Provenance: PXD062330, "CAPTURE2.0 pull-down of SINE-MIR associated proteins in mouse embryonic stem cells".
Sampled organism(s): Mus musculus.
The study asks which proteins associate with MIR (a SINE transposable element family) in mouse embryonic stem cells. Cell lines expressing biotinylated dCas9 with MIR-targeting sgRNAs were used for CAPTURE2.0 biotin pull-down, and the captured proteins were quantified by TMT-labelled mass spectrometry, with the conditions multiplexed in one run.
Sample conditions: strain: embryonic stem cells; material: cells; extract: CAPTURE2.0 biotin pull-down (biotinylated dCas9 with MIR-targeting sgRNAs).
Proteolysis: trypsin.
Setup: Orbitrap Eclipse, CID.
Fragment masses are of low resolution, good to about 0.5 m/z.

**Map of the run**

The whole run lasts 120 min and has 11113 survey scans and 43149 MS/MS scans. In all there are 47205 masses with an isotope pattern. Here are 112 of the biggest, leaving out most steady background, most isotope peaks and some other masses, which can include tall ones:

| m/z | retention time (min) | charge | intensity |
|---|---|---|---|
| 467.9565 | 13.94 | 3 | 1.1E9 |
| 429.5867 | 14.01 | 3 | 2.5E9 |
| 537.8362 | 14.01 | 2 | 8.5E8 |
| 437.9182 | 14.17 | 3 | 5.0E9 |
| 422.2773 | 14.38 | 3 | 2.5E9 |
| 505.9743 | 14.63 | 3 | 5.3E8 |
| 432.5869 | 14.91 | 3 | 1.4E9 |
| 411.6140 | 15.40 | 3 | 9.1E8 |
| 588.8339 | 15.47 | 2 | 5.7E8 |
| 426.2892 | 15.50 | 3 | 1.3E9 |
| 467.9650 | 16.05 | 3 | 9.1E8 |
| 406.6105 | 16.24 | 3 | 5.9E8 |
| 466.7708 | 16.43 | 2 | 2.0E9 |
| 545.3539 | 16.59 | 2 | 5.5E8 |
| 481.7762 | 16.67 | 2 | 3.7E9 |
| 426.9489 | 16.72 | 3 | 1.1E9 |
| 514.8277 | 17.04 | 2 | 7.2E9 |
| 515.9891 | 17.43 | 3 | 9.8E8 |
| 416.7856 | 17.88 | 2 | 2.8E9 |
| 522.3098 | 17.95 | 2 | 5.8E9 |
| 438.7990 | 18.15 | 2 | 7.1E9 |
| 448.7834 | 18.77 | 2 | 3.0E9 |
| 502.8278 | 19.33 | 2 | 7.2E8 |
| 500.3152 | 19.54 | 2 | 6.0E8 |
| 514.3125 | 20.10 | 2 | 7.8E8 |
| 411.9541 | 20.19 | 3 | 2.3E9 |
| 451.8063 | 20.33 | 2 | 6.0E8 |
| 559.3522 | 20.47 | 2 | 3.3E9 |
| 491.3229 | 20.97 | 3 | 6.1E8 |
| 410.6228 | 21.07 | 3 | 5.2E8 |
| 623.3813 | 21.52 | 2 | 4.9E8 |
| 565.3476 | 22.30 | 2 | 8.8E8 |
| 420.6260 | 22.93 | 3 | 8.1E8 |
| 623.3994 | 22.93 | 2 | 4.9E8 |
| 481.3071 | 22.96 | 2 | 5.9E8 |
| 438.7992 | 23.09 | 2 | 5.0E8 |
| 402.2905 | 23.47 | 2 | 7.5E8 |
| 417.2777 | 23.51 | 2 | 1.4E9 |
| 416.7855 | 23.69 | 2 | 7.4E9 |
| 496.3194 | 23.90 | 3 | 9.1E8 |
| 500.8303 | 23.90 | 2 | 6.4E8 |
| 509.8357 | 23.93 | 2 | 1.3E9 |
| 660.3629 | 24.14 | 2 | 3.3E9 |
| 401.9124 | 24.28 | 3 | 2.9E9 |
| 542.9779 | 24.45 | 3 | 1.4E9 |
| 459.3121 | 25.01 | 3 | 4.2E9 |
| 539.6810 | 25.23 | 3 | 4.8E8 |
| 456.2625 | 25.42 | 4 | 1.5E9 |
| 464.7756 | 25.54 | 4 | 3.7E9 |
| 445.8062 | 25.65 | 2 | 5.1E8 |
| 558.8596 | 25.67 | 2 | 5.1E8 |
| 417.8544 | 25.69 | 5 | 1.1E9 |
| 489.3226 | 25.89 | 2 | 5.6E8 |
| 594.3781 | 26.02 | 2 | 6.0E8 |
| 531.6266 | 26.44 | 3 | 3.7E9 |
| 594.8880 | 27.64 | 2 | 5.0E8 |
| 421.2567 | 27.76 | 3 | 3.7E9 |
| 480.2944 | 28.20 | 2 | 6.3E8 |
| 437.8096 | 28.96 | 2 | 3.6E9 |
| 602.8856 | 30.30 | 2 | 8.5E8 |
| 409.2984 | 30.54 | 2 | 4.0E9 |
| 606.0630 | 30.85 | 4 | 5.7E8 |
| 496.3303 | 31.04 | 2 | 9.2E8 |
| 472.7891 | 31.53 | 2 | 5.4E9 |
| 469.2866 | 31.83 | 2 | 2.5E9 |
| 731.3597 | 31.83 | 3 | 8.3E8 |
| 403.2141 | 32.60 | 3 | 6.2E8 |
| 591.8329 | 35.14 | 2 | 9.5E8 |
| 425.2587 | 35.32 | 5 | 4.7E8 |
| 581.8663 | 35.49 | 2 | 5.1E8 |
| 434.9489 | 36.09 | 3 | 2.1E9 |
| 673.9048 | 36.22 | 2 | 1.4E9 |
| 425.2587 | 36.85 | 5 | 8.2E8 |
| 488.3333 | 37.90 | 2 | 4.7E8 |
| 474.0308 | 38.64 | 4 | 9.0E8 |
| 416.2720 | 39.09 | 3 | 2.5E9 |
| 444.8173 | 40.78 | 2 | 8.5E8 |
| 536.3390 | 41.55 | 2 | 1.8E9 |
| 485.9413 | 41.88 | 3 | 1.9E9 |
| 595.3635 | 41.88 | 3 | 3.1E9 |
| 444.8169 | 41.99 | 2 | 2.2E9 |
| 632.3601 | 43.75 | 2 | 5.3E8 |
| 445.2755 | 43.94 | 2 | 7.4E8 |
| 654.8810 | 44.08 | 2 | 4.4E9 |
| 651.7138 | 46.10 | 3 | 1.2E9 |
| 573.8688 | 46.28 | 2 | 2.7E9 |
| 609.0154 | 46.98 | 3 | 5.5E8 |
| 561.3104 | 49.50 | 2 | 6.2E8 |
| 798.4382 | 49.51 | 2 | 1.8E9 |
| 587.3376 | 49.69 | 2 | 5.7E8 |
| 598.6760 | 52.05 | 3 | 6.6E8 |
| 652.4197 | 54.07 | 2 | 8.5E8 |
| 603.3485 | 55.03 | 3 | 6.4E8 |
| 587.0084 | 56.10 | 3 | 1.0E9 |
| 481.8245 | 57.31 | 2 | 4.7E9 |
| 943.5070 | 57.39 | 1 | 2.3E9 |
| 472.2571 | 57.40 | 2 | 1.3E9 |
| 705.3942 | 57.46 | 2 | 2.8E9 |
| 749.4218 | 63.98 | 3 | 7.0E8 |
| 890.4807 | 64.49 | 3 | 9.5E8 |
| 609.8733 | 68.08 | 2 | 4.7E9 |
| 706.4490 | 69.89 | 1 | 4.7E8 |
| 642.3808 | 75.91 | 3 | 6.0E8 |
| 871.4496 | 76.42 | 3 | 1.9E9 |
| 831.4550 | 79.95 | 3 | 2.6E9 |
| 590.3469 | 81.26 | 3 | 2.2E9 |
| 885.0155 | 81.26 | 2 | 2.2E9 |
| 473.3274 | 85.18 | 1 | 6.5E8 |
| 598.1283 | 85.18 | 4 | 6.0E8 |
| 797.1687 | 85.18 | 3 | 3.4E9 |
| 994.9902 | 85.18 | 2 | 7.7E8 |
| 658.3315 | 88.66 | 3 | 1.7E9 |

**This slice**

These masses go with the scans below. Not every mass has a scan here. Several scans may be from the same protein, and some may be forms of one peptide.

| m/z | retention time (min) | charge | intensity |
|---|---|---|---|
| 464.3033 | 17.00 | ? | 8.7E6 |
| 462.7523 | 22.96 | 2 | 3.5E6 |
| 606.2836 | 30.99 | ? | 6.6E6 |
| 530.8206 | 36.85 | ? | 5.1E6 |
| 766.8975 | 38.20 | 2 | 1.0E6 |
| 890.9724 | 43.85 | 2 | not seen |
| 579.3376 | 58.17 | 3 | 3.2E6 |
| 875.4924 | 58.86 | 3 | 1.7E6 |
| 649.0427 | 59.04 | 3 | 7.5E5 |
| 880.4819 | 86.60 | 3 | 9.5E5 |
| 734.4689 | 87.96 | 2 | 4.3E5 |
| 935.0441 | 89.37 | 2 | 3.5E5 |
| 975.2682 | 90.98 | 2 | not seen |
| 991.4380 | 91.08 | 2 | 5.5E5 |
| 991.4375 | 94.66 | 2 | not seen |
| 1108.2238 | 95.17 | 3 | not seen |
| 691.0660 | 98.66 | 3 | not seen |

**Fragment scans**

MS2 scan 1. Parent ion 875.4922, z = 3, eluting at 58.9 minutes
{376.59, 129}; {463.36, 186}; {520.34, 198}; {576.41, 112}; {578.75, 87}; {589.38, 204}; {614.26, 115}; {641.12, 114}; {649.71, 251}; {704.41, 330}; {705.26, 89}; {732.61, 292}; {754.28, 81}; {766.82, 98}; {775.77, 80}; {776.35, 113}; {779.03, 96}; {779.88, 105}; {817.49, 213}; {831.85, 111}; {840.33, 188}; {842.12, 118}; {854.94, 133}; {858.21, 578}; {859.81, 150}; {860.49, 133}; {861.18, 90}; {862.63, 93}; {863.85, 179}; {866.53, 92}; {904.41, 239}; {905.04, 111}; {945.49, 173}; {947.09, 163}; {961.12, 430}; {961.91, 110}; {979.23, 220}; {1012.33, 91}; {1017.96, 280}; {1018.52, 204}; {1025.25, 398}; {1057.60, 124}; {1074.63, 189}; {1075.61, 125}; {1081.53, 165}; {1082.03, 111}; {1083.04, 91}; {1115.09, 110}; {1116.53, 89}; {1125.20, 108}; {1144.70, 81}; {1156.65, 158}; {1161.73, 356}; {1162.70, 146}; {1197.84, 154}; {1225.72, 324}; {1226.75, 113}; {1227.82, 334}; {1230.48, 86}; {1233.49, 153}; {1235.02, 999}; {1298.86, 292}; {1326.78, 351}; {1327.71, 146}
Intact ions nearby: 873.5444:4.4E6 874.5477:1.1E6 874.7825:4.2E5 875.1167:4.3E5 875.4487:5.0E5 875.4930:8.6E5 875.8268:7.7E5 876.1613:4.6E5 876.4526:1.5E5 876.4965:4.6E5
Plausible peptides:
1. (tmt)-IEELNTQVAVHSEQIQISK(tmt), 0.99
From: Keratin, type I cytoskeletal 19 (Krt19, P19001) (or a close relative)
Interpreted peaks: 961.12 -> b15^2, 1025.25 -> b16^2, 1161.73 -> y8, 1326.78 -> b10, 1227.82 -> b9, 704.41 -> y4, 1298.86 -> y9, 732.61 -> b11^2, 904.41 -> b14^2, 817.49 -> y5, 1074.63 -> y7, 463.36 -> y2, 945.49 -> y6, 1081.53 -> b17^2, 1156.65 -> b8, 1327.71 -> b10 isotope, 1162.70 -> y8 isotope, 1075.61 -> y7 isotope, 1057.60 -> b7, 576.41 -> y3, 1125.20 -> b18^2, 705.26 -> y4 isotope, 1144.70 -> y8-NH3

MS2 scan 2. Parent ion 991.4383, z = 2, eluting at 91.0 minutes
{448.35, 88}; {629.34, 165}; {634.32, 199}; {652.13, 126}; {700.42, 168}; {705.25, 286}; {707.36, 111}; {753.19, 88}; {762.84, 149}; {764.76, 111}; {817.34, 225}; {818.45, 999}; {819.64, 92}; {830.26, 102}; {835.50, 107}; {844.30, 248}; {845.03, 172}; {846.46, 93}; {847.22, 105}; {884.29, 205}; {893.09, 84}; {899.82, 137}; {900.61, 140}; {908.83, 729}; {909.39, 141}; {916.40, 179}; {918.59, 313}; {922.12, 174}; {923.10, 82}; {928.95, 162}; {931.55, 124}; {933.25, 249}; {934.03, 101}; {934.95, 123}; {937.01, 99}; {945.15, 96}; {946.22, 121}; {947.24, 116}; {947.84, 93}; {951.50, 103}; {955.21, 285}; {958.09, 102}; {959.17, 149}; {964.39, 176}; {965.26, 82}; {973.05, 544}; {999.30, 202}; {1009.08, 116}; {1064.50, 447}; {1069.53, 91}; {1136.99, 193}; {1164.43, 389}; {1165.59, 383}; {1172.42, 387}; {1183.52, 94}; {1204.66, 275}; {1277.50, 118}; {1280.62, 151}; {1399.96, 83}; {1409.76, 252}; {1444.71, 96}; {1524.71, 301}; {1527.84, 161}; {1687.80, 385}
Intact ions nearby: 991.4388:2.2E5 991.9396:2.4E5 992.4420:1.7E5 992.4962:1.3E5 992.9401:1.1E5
Plausible peptides:
1. (tmt)-FAWAIDMTDEDYEF, 0.99
From: DNA topoisomerase 1 (Top1, Q04750)
Interpreted peaks: 818.45 -> b5, 1064.50 -> b7, 1164.43 -> y9, 1687.80 -> b12, 918.59 -> y7, 1524.71 -> b11, 705.25 -> b4, 1409.76 -> b10, 817.34 -> y6, 634.32 -> b3, 1280.62 -> b9, 1277.50 -> y10, 819.64 -> b5 isotope, 448.35 -> b2

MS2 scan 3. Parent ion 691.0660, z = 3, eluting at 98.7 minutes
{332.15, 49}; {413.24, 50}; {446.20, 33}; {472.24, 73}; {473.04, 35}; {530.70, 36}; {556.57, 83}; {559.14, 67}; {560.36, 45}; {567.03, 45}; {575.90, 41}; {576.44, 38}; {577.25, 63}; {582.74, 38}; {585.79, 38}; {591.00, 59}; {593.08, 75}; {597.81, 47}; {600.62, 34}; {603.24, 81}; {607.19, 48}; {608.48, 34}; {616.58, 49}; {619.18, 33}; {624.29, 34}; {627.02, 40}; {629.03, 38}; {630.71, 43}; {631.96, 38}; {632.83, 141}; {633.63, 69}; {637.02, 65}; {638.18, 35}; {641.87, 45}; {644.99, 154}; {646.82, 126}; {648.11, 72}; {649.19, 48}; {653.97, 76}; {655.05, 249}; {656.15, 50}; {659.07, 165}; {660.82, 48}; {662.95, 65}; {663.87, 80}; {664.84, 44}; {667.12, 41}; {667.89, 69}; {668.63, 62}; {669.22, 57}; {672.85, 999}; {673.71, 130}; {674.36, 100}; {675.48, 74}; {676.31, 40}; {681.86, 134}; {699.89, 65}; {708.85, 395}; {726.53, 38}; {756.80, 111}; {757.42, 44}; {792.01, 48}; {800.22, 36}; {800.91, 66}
Plausible peptides:
1. (tmt)-LEEIADLVTSVLSSPIR, 0.60
2. none of these, 0.40
From: Serine/threonine-protein phosphatase 4 regulatory subunit 3B (Ppp4r3b, Q922R5), if the peptide is right
Interpreted peaks: 756.80 -> b12^2

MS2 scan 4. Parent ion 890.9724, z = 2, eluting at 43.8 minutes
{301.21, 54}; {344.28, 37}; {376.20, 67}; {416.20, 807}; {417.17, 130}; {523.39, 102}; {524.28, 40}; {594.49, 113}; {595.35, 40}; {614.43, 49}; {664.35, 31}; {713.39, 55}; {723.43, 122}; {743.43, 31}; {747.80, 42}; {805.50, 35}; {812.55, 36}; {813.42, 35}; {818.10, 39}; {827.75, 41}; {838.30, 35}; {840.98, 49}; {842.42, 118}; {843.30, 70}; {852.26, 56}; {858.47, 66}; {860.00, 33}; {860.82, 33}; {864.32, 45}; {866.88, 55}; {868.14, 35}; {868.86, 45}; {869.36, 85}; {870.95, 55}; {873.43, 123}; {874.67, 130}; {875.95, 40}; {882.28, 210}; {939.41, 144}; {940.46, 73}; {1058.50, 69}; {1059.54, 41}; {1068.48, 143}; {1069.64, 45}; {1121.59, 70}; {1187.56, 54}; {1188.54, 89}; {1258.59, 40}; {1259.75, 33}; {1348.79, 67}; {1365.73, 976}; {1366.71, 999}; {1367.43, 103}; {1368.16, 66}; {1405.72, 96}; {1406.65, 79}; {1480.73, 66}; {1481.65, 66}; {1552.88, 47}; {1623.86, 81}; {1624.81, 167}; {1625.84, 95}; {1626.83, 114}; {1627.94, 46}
Plausible peptides:
1. (tmt)-ADPTVESEEAFK(tmt), 0.99
From: Mortality factor 4-like protein 2 (Morf4l2, Q9R0Q4)
Interpreted peaks: 1366.71 -> y10 isotope, 1365.73 -> y10, 416.20 -> b2, 882.28 -> prec-H2O^2, 939.41 -> y6, 1068.48 -> y7, 417.17 -> b2 isotope, 723.43 -> y4, 842.42 -> b6, 594.49 -> y3, 523.39 -> y2, 1405.72 -> b11, 1406.65 -> b11 isotope, 940.46 -> y6 isotope, 843.30 -> b6 isotope, 1058.50 -> b8, 376.20 -> y1, 1480.73 -> y11, 1481.65 -> y11 isotope, 713.39 -> b5, 1187.56 -> b9, 301.21 -> b1, 614.43 -> b4, 1069.64 -> y7 isotope, 1059.54 -> b8 isotope, 1258.59 -> b10, 524.28 -> y2 isotope, 595.35 -> y3 isotope, 1259.75 -> b10 isotope

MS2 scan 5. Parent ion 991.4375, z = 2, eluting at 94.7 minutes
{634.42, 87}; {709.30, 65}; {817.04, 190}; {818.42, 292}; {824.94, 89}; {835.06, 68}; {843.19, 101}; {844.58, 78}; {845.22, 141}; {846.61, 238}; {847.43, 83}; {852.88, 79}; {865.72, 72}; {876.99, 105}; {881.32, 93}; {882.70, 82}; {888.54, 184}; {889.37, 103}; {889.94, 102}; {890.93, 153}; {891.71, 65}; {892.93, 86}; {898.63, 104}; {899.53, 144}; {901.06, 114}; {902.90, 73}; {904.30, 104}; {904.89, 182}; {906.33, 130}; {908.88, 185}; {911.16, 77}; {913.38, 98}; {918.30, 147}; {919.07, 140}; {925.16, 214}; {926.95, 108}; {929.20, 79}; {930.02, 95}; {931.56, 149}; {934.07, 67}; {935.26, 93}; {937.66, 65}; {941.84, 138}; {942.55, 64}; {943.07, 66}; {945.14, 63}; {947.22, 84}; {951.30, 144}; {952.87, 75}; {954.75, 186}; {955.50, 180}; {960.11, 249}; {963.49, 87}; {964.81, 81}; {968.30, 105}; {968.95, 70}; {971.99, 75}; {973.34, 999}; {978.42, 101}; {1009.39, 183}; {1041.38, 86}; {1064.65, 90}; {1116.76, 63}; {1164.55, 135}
Same precursor as scan 2, but 4 min later. Recurring here: scan 2's b3, b5, b7, y7 and y9.
Plausible peptides:
1. (tmt)-FAWAIDMTDEDYEF, 0.90
From: DNA topoisomerase 1 (Top1, Q04750)
Interpreted peaks: 818.42 -> b5, 918.30 -> y7, 1164.55 -> y9, 1064.65 -> b7, 634.42 -> b3

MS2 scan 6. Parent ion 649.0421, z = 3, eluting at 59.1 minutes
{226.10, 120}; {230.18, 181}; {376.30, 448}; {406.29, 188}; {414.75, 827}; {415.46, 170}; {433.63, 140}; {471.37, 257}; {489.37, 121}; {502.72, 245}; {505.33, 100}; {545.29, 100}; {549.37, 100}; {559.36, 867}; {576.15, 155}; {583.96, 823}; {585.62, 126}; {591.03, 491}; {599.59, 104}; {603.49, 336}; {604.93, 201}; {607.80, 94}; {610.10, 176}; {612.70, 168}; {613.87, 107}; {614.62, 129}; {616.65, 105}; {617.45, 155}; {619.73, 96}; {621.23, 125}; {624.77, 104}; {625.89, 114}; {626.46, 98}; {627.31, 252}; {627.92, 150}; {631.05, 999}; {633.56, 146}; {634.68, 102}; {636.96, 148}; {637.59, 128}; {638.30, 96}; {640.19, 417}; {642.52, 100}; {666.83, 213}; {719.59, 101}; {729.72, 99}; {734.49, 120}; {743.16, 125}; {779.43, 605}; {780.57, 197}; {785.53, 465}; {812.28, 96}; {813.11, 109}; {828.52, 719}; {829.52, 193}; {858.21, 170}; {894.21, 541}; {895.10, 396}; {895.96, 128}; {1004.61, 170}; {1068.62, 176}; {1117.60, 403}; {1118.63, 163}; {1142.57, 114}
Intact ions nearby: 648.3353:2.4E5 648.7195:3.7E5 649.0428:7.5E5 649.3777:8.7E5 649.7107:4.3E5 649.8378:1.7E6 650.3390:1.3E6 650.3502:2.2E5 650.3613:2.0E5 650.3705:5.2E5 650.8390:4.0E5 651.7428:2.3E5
Plausible peptides:
1. (tmt)-YSAEVPQLPQNLK(tmt), 0.99
From: DNA polymerase alpha catalytic subunit (Pola1, P33609)
Interpreted peaks: 559.36 -> b8^2, 414.75 -> y5^2, 583.96 -> y8^2, 828.52 -> y5, 779.43 -> b5, 785.53 -> b12^2, 376.30 -> y1, 1117.60 -> b8, 603.49 -> y3, 471.37 -> y6^2 or y2-H2O, 502.72 -> b7^2, 780.57 -> b5 isotope, 829.52 -> y5 isotope, 1004.61 -> b7, 1118.63 -> b8 isotope, 633.56 -> y9^2, 489.37 -> y2, 607.80 -> b9^2

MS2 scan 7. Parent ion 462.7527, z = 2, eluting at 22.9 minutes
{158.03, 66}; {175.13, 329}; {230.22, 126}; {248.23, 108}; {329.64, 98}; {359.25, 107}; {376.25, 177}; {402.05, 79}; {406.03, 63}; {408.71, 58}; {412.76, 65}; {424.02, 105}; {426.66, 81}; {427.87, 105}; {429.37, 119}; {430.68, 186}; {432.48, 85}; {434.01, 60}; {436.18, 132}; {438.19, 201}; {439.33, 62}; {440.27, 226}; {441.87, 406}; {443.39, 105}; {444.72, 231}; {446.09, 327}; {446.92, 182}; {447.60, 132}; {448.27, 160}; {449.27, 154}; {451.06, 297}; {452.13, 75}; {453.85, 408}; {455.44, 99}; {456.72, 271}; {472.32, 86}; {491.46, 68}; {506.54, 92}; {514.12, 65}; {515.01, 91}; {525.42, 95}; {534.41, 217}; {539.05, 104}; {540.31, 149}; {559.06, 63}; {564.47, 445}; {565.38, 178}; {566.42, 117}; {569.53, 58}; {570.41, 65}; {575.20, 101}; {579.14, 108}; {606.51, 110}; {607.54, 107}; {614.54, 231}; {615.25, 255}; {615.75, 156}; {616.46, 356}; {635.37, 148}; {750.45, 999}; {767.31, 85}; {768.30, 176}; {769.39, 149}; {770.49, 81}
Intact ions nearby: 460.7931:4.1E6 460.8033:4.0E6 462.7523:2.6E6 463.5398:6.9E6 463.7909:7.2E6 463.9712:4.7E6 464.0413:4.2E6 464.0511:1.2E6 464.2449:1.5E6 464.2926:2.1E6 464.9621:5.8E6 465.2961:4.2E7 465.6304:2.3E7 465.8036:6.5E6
Plausible peptides: unidentified

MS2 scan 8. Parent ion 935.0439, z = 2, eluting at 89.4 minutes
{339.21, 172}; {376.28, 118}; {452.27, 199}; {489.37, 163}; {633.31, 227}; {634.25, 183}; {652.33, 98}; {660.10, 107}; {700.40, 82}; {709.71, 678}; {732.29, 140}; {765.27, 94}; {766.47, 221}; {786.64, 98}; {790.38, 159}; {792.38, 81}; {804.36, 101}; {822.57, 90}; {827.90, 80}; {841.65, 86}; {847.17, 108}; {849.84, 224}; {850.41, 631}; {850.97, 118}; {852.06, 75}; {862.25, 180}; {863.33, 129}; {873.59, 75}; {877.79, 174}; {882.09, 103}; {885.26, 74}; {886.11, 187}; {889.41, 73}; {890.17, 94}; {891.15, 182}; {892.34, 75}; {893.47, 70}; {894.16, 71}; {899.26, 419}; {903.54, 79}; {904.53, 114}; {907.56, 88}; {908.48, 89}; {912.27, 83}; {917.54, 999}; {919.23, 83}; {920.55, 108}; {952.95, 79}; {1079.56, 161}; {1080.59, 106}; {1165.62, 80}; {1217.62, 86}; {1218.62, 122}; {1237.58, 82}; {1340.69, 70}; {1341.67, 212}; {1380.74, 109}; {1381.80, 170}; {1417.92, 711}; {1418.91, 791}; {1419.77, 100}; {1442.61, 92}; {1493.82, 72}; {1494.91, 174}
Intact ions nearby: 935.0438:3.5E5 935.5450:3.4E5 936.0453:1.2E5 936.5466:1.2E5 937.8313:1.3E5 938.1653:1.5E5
Plausible peptides:
1. (ac)-GAPALPQIWQLYLK(tmt), 0.99
From: Baculoviral IAP repeat-containing protein 5 (Birc5, O70201)
Interpreted peaks: 1418.91 -> y9 isotope, 1417.92 -> y9, 709.71 -> y9^2, 850.41 -> y12^2, 452.27 -> b5, 339.21 -> b4, 489.37 -> y2, 1079.56 -> y6, 790.38 -> b8, 376.28 -> y1, 1380.74 -> b12, 1080.59 -> y6 isotope, 652.33 -> y3, 1217.62 -> b11, 1493.82 -> b13

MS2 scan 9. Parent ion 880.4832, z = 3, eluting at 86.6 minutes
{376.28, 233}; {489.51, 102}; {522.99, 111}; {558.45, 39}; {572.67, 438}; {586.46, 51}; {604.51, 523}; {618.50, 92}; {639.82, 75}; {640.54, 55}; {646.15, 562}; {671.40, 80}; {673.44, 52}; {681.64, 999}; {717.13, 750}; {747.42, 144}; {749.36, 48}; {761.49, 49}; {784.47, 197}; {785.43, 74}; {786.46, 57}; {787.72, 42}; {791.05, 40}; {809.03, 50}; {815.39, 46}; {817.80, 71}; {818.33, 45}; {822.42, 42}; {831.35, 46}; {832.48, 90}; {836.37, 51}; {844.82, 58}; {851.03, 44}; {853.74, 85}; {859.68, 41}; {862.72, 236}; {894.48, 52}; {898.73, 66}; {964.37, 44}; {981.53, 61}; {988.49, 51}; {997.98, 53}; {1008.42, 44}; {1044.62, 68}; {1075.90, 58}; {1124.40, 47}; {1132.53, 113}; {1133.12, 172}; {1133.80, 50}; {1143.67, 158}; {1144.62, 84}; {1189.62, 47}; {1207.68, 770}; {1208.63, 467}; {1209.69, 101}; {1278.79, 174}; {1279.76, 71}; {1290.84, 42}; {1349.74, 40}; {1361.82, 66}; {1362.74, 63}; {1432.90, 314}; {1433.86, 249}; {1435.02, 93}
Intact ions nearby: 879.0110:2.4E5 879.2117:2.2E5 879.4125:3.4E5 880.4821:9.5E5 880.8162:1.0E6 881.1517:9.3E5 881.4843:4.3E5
Plausible peptides:
1. (tmt)-AVAAELPYVFAAPESFEELK(tmt), 0.99
From: Nucleolar protein 14 (Nop14, Q8R3N1)
Interpreted peaks: 681.64 -> b11^2, 1207.68 -> y8, 717.13 -> b12^2, 646.15 -> b10^2, 604.51 -> y8^2, 1208.63 -> y8 isotope, 572.67 -> b9^2, 1432.90 -> b12, 1433.86 -> b12 isotope, 376.28 -> y1, 784.47 -> b6, 1278.79 -> y9, 1143.67 -> b9, 747.42 -> y4, 1132.53 -> b19^2, 522.99 -> b8^2, 489.51 -> y2, 618.50 -> y3, 1144.62 -> b9 isotope, 671.40 -> b5, 785.43 -> b6 isotope, 1279.76 -> y9 isotope, 1044.62 -> b8, 1361.82 -> b11, 1362.74 -> b11 isotope, 981.53 -> y6, 894.48 -> y5, 1189.62 -> y8-H2O, 1290.84 -> b10, 1349.74 -> y10

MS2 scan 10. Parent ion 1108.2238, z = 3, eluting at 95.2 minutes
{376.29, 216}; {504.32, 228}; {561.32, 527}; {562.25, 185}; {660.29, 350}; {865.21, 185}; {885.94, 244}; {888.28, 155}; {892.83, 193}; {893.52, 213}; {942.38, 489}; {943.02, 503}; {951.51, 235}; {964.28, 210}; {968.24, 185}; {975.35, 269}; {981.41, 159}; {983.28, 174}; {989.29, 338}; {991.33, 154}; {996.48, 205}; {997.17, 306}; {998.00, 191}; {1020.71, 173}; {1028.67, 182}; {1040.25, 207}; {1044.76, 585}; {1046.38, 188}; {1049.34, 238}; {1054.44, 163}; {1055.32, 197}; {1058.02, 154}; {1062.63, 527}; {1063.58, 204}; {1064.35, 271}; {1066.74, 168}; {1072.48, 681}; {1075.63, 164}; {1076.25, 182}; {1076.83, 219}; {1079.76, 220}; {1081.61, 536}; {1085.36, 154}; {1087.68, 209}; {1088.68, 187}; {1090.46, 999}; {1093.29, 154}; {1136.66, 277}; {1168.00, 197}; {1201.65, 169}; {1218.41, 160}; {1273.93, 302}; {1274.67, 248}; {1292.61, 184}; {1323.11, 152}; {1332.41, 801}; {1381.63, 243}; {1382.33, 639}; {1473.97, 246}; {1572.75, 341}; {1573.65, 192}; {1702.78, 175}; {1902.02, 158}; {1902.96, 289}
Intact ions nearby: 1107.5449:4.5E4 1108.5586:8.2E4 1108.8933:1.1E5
Plausible peptides:
1. (tmt)-ELPQEEEEEMVETVEGVFTEVVGQK(tmt), 0.99
From: ATP-dependent RNA helicase DDX54 (Ddx54, Q8K4L0)
Interpreted peaks: 1332.41 -> b21^2, 1044.76 -> b16^2, 561.32 -> y3, 942.38 -> b14-H2O^2, 660.29 -> y4, 1572.75 -> b11, 989.29 -> y7, 1273.93 -> b20-H2O^2, 1136.66 -> y8, 1274.67 -> y10-H2O, 1381.63 -> b22^2, 951.51 -> b14^2, 504.32 -> y2, 376.29 -> y1, 1168.00 -> b18^2, 892.83 -> b13-H2O^2, 1573.65 -> b11 isotope, 562.25 -> y3 isotope, 1292.61 -> y10, 1218.41 -> b19^2, 1902.02 -> b14, 888.28 -> y6, 991.33 -> y16^2, 1323.11 -> b21-H2O^2

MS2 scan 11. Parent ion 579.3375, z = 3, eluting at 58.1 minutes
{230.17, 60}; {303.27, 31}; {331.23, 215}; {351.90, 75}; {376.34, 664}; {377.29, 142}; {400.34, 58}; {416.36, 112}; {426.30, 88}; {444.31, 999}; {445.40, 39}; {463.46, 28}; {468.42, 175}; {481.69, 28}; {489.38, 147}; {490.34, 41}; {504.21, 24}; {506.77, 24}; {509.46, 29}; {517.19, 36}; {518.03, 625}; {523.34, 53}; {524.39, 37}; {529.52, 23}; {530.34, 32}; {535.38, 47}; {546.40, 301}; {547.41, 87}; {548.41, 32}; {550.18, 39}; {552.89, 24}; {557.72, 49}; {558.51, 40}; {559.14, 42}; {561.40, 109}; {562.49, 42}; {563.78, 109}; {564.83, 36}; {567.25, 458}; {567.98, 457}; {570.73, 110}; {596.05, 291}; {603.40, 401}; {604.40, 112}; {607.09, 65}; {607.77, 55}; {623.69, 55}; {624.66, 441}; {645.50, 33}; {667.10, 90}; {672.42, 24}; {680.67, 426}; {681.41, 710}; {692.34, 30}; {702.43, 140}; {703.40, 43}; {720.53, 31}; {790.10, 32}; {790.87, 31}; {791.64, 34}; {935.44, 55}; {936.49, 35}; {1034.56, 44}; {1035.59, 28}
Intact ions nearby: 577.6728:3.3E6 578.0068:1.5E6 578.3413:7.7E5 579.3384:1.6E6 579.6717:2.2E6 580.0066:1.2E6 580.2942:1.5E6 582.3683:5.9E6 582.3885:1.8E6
Plausible peptides:
1. (tmt)-EYAVNEVVGGIK(tmt), 0.99
From: Mortality factor 4-like protein 2 (Morf4l2, Q9R0Q4)
Interpreted peaks: 376.34 -> y1, 518.03 -> b7^2, 567.25 -> b8^2, 624.66 -> b10^2, 680.67 -> b11^2 or y11-H2O^2, 603.40 -> y4, 546.40 -> y3, 596.05 -> b9^2, 331.23 -> a1, 468.42 -> b6^2, 489.38 -> y2, 377.29 -> y1 isotope, 702.43 -> y5, 604.40 -> y4 isotope, 547.41 -> y3 isotope, 935.44 -> b6, 1034.56 -> b7, 703.40 -> y5 isotope, 490.34 -> y2 isotope, 936.49 -> b6 isotope, 692.34 -> b4, 1035.59 -> b7 isotope

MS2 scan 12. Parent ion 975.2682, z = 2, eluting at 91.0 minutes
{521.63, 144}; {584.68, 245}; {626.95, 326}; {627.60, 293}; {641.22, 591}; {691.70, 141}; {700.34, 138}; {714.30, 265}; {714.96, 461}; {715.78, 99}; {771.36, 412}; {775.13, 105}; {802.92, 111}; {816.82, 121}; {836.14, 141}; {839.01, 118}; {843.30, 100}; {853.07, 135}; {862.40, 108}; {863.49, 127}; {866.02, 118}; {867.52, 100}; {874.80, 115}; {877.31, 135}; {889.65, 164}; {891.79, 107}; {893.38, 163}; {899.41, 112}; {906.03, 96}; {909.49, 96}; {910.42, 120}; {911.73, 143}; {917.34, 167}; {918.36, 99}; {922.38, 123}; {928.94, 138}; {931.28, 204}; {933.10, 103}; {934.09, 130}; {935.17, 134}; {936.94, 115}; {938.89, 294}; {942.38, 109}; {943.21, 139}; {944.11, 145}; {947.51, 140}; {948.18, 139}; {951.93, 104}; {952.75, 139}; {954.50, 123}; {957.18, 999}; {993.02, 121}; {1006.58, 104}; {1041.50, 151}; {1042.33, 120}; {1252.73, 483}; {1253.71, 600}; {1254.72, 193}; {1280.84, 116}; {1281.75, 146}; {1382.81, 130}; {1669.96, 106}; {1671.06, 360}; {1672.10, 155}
Plausible peptides: no peptide assigned

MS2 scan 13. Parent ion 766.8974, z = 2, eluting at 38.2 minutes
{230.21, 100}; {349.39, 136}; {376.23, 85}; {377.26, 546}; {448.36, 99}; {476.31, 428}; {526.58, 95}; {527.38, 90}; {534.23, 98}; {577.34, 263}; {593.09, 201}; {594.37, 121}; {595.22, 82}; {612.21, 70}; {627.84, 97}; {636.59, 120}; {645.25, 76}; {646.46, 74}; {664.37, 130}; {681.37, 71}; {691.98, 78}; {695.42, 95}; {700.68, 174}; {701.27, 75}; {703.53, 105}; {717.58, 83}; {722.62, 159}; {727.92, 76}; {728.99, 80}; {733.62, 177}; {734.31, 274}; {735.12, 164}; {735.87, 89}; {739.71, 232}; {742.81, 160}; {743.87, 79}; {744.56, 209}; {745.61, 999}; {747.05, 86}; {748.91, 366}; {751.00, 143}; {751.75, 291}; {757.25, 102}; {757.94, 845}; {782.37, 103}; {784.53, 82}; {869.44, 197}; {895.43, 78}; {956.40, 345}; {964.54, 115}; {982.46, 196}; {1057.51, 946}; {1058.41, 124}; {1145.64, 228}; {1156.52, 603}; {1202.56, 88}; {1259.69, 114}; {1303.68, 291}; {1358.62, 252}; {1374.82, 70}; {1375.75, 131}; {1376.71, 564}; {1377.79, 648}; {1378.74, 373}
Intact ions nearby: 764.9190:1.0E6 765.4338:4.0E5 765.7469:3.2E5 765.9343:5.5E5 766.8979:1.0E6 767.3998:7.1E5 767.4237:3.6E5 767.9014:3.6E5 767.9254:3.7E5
Plausible peptides:
1. (tmt)-FVTSSSGSYGGVR, 0.99
From: Keratin, type I cytoskeletal 19 (Krt19, P19001) (or a close relative)
Interpreted peaks: 1057.51 -> y11, 757.94 -> prec-H2O^2, 1156.52 -> y12, 377.26 -> b1, 476.31 -> b2, 956.40 -> y10, 577.34 -> b3, 1358.62 -> b12, 1145.64 -> b9, 869.44 -> y9, 982.46 -> b8, 349.39 -> a1, 664.37 -> b4, 1058.41 -> y11 isotope, 964.54 -> b8-H2O, 1259.69 -> b11, 782.37 -> y8, 448.36 -> a2, 534.23 -> y5-NH3, 695.42 -> y7, 1202.56 -> b10, 895.43 -> b7

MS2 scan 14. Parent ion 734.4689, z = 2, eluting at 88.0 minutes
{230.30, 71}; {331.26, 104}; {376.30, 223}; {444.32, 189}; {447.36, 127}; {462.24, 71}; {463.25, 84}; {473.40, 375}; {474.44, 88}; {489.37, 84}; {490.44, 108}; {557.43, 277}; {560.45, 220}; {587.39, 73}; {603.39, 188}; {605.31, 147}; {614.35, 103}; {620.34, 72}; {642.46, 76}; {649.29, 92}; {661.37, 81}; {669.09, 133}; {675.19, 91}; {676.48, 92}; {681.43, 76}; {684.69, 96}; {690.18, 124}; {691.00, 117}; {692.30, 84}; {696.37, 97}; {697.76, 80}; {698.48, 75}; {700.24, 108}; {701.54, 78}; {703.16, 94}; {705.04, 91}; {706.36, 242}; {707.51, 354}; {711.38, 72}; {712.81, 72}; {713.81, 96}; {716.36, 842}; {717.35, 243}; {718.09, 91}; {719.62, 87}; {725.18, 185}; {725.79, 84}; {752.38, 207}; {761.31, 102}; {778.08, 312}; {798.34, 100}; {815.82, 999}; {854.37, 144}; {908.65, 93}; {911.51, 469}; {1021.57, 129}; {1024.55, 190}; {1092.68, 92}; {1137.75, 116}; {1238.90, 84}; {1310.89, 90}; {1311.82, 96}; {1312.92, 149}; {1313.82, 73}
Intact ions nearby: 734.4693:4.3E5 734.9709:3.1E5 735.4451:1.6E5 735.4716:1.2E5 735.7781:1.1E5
Plausible peptides:
1. (tmt)-TLIGFFLAK(tmt), 0.99
From: DNA polymerase alpha catalytic subunit (Pola1, P33609)
Interpreted peaks: 911.51 -> y6, 707.51 -> y4, 557.43 -> b3, 376.30 -> y1, 560.45 -> y3, 1024.55 -> y7, 444.32 -> b2, 1021.57 -> b7, 447.36 -> y2, 1137.75 -> y8, 331.26 -> b1, 614.35 -> b4, 908.65 -> b6, 1092.68 -> b8, 725.79 -> prec-H2O^2

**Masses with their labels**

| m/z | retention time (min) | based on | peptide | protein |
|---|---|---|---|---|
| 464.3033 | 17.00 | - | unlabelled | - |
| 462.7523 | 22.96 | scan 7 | unlabelled | - |
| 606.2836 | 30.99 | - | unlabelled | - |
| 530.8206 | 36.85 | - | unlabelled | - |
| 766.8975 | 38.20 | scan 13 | (tmt)-FVTSSSGSYGGVR | Krt19 (or a close relative) |
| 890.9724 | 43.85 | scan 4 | (tmt)-ADPTVESEEAFK(tmt) | Morf4l2 |
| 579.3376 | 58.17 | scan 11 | (tmt)-EYAVNEVVGGIK(tmt) | Morf4l2 |
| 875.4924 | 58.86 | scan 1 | (tmt)-IEELNTQVAVHSEQIQISK(tmt) | Krt19 (or a close relative) |
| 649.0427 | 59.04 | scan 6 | (tmt)-YSAEVPQLPQNLK(tmt) | Pola1 |
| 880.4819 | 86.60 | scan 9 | (tmt)-AVAAELPYVFAAPESFEELK(tmt) | Nop14 |
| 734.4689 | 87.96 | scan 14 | (tmt)-TLIGFFLAK(tmt) | Pola1 |
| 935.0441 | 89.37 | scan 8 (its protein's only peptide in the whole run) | (ac)-GAPALPQIWQLYLK(tmt) | Birc5 (rests on one peptide) |
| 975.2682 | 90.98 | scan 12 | unlabelled | - |
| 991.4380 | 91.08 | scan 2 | (tmt)-FAWAIDMTDEDYEF | Top1 |
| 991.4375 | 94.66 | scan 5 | (tmt)-FAWAIDMTDEDYEF | Top1 |
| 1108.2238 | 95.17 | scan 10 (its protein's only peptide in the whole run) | (tmt)-ELPQEEEEEMVETVEGVFTEVVGQK(tmt) | Ddx54 (rests on one peptide) |
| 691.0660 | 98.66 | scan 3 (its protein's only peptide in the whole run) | (tmt)-LEEIADLVTSVLSSPIR (uncertain) | Ppp4r3b, if the peptide is right (rests on one peptide) |

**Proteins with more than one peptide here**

- Scans 1 and 13: 2 peptides of Keratin, type I cytoskeletal 19 (Krt19, P19001). These scans cover residues 52-64 and 278-296 of its 403 residues.
- Scans 4 and 11: 2 peptides of Mortality factor 4-like protein 2 (Morf4l2, Q9R0Q4). These scans cover residues 105-116 and 176-187 of its 288 residues.
- Scans 6 and 14: 2 peptides of DNA polymerase alpha catalytic subunit (Pola1, P33609). These scans cover residues 461-473 and 621-629 of its 1465 residues.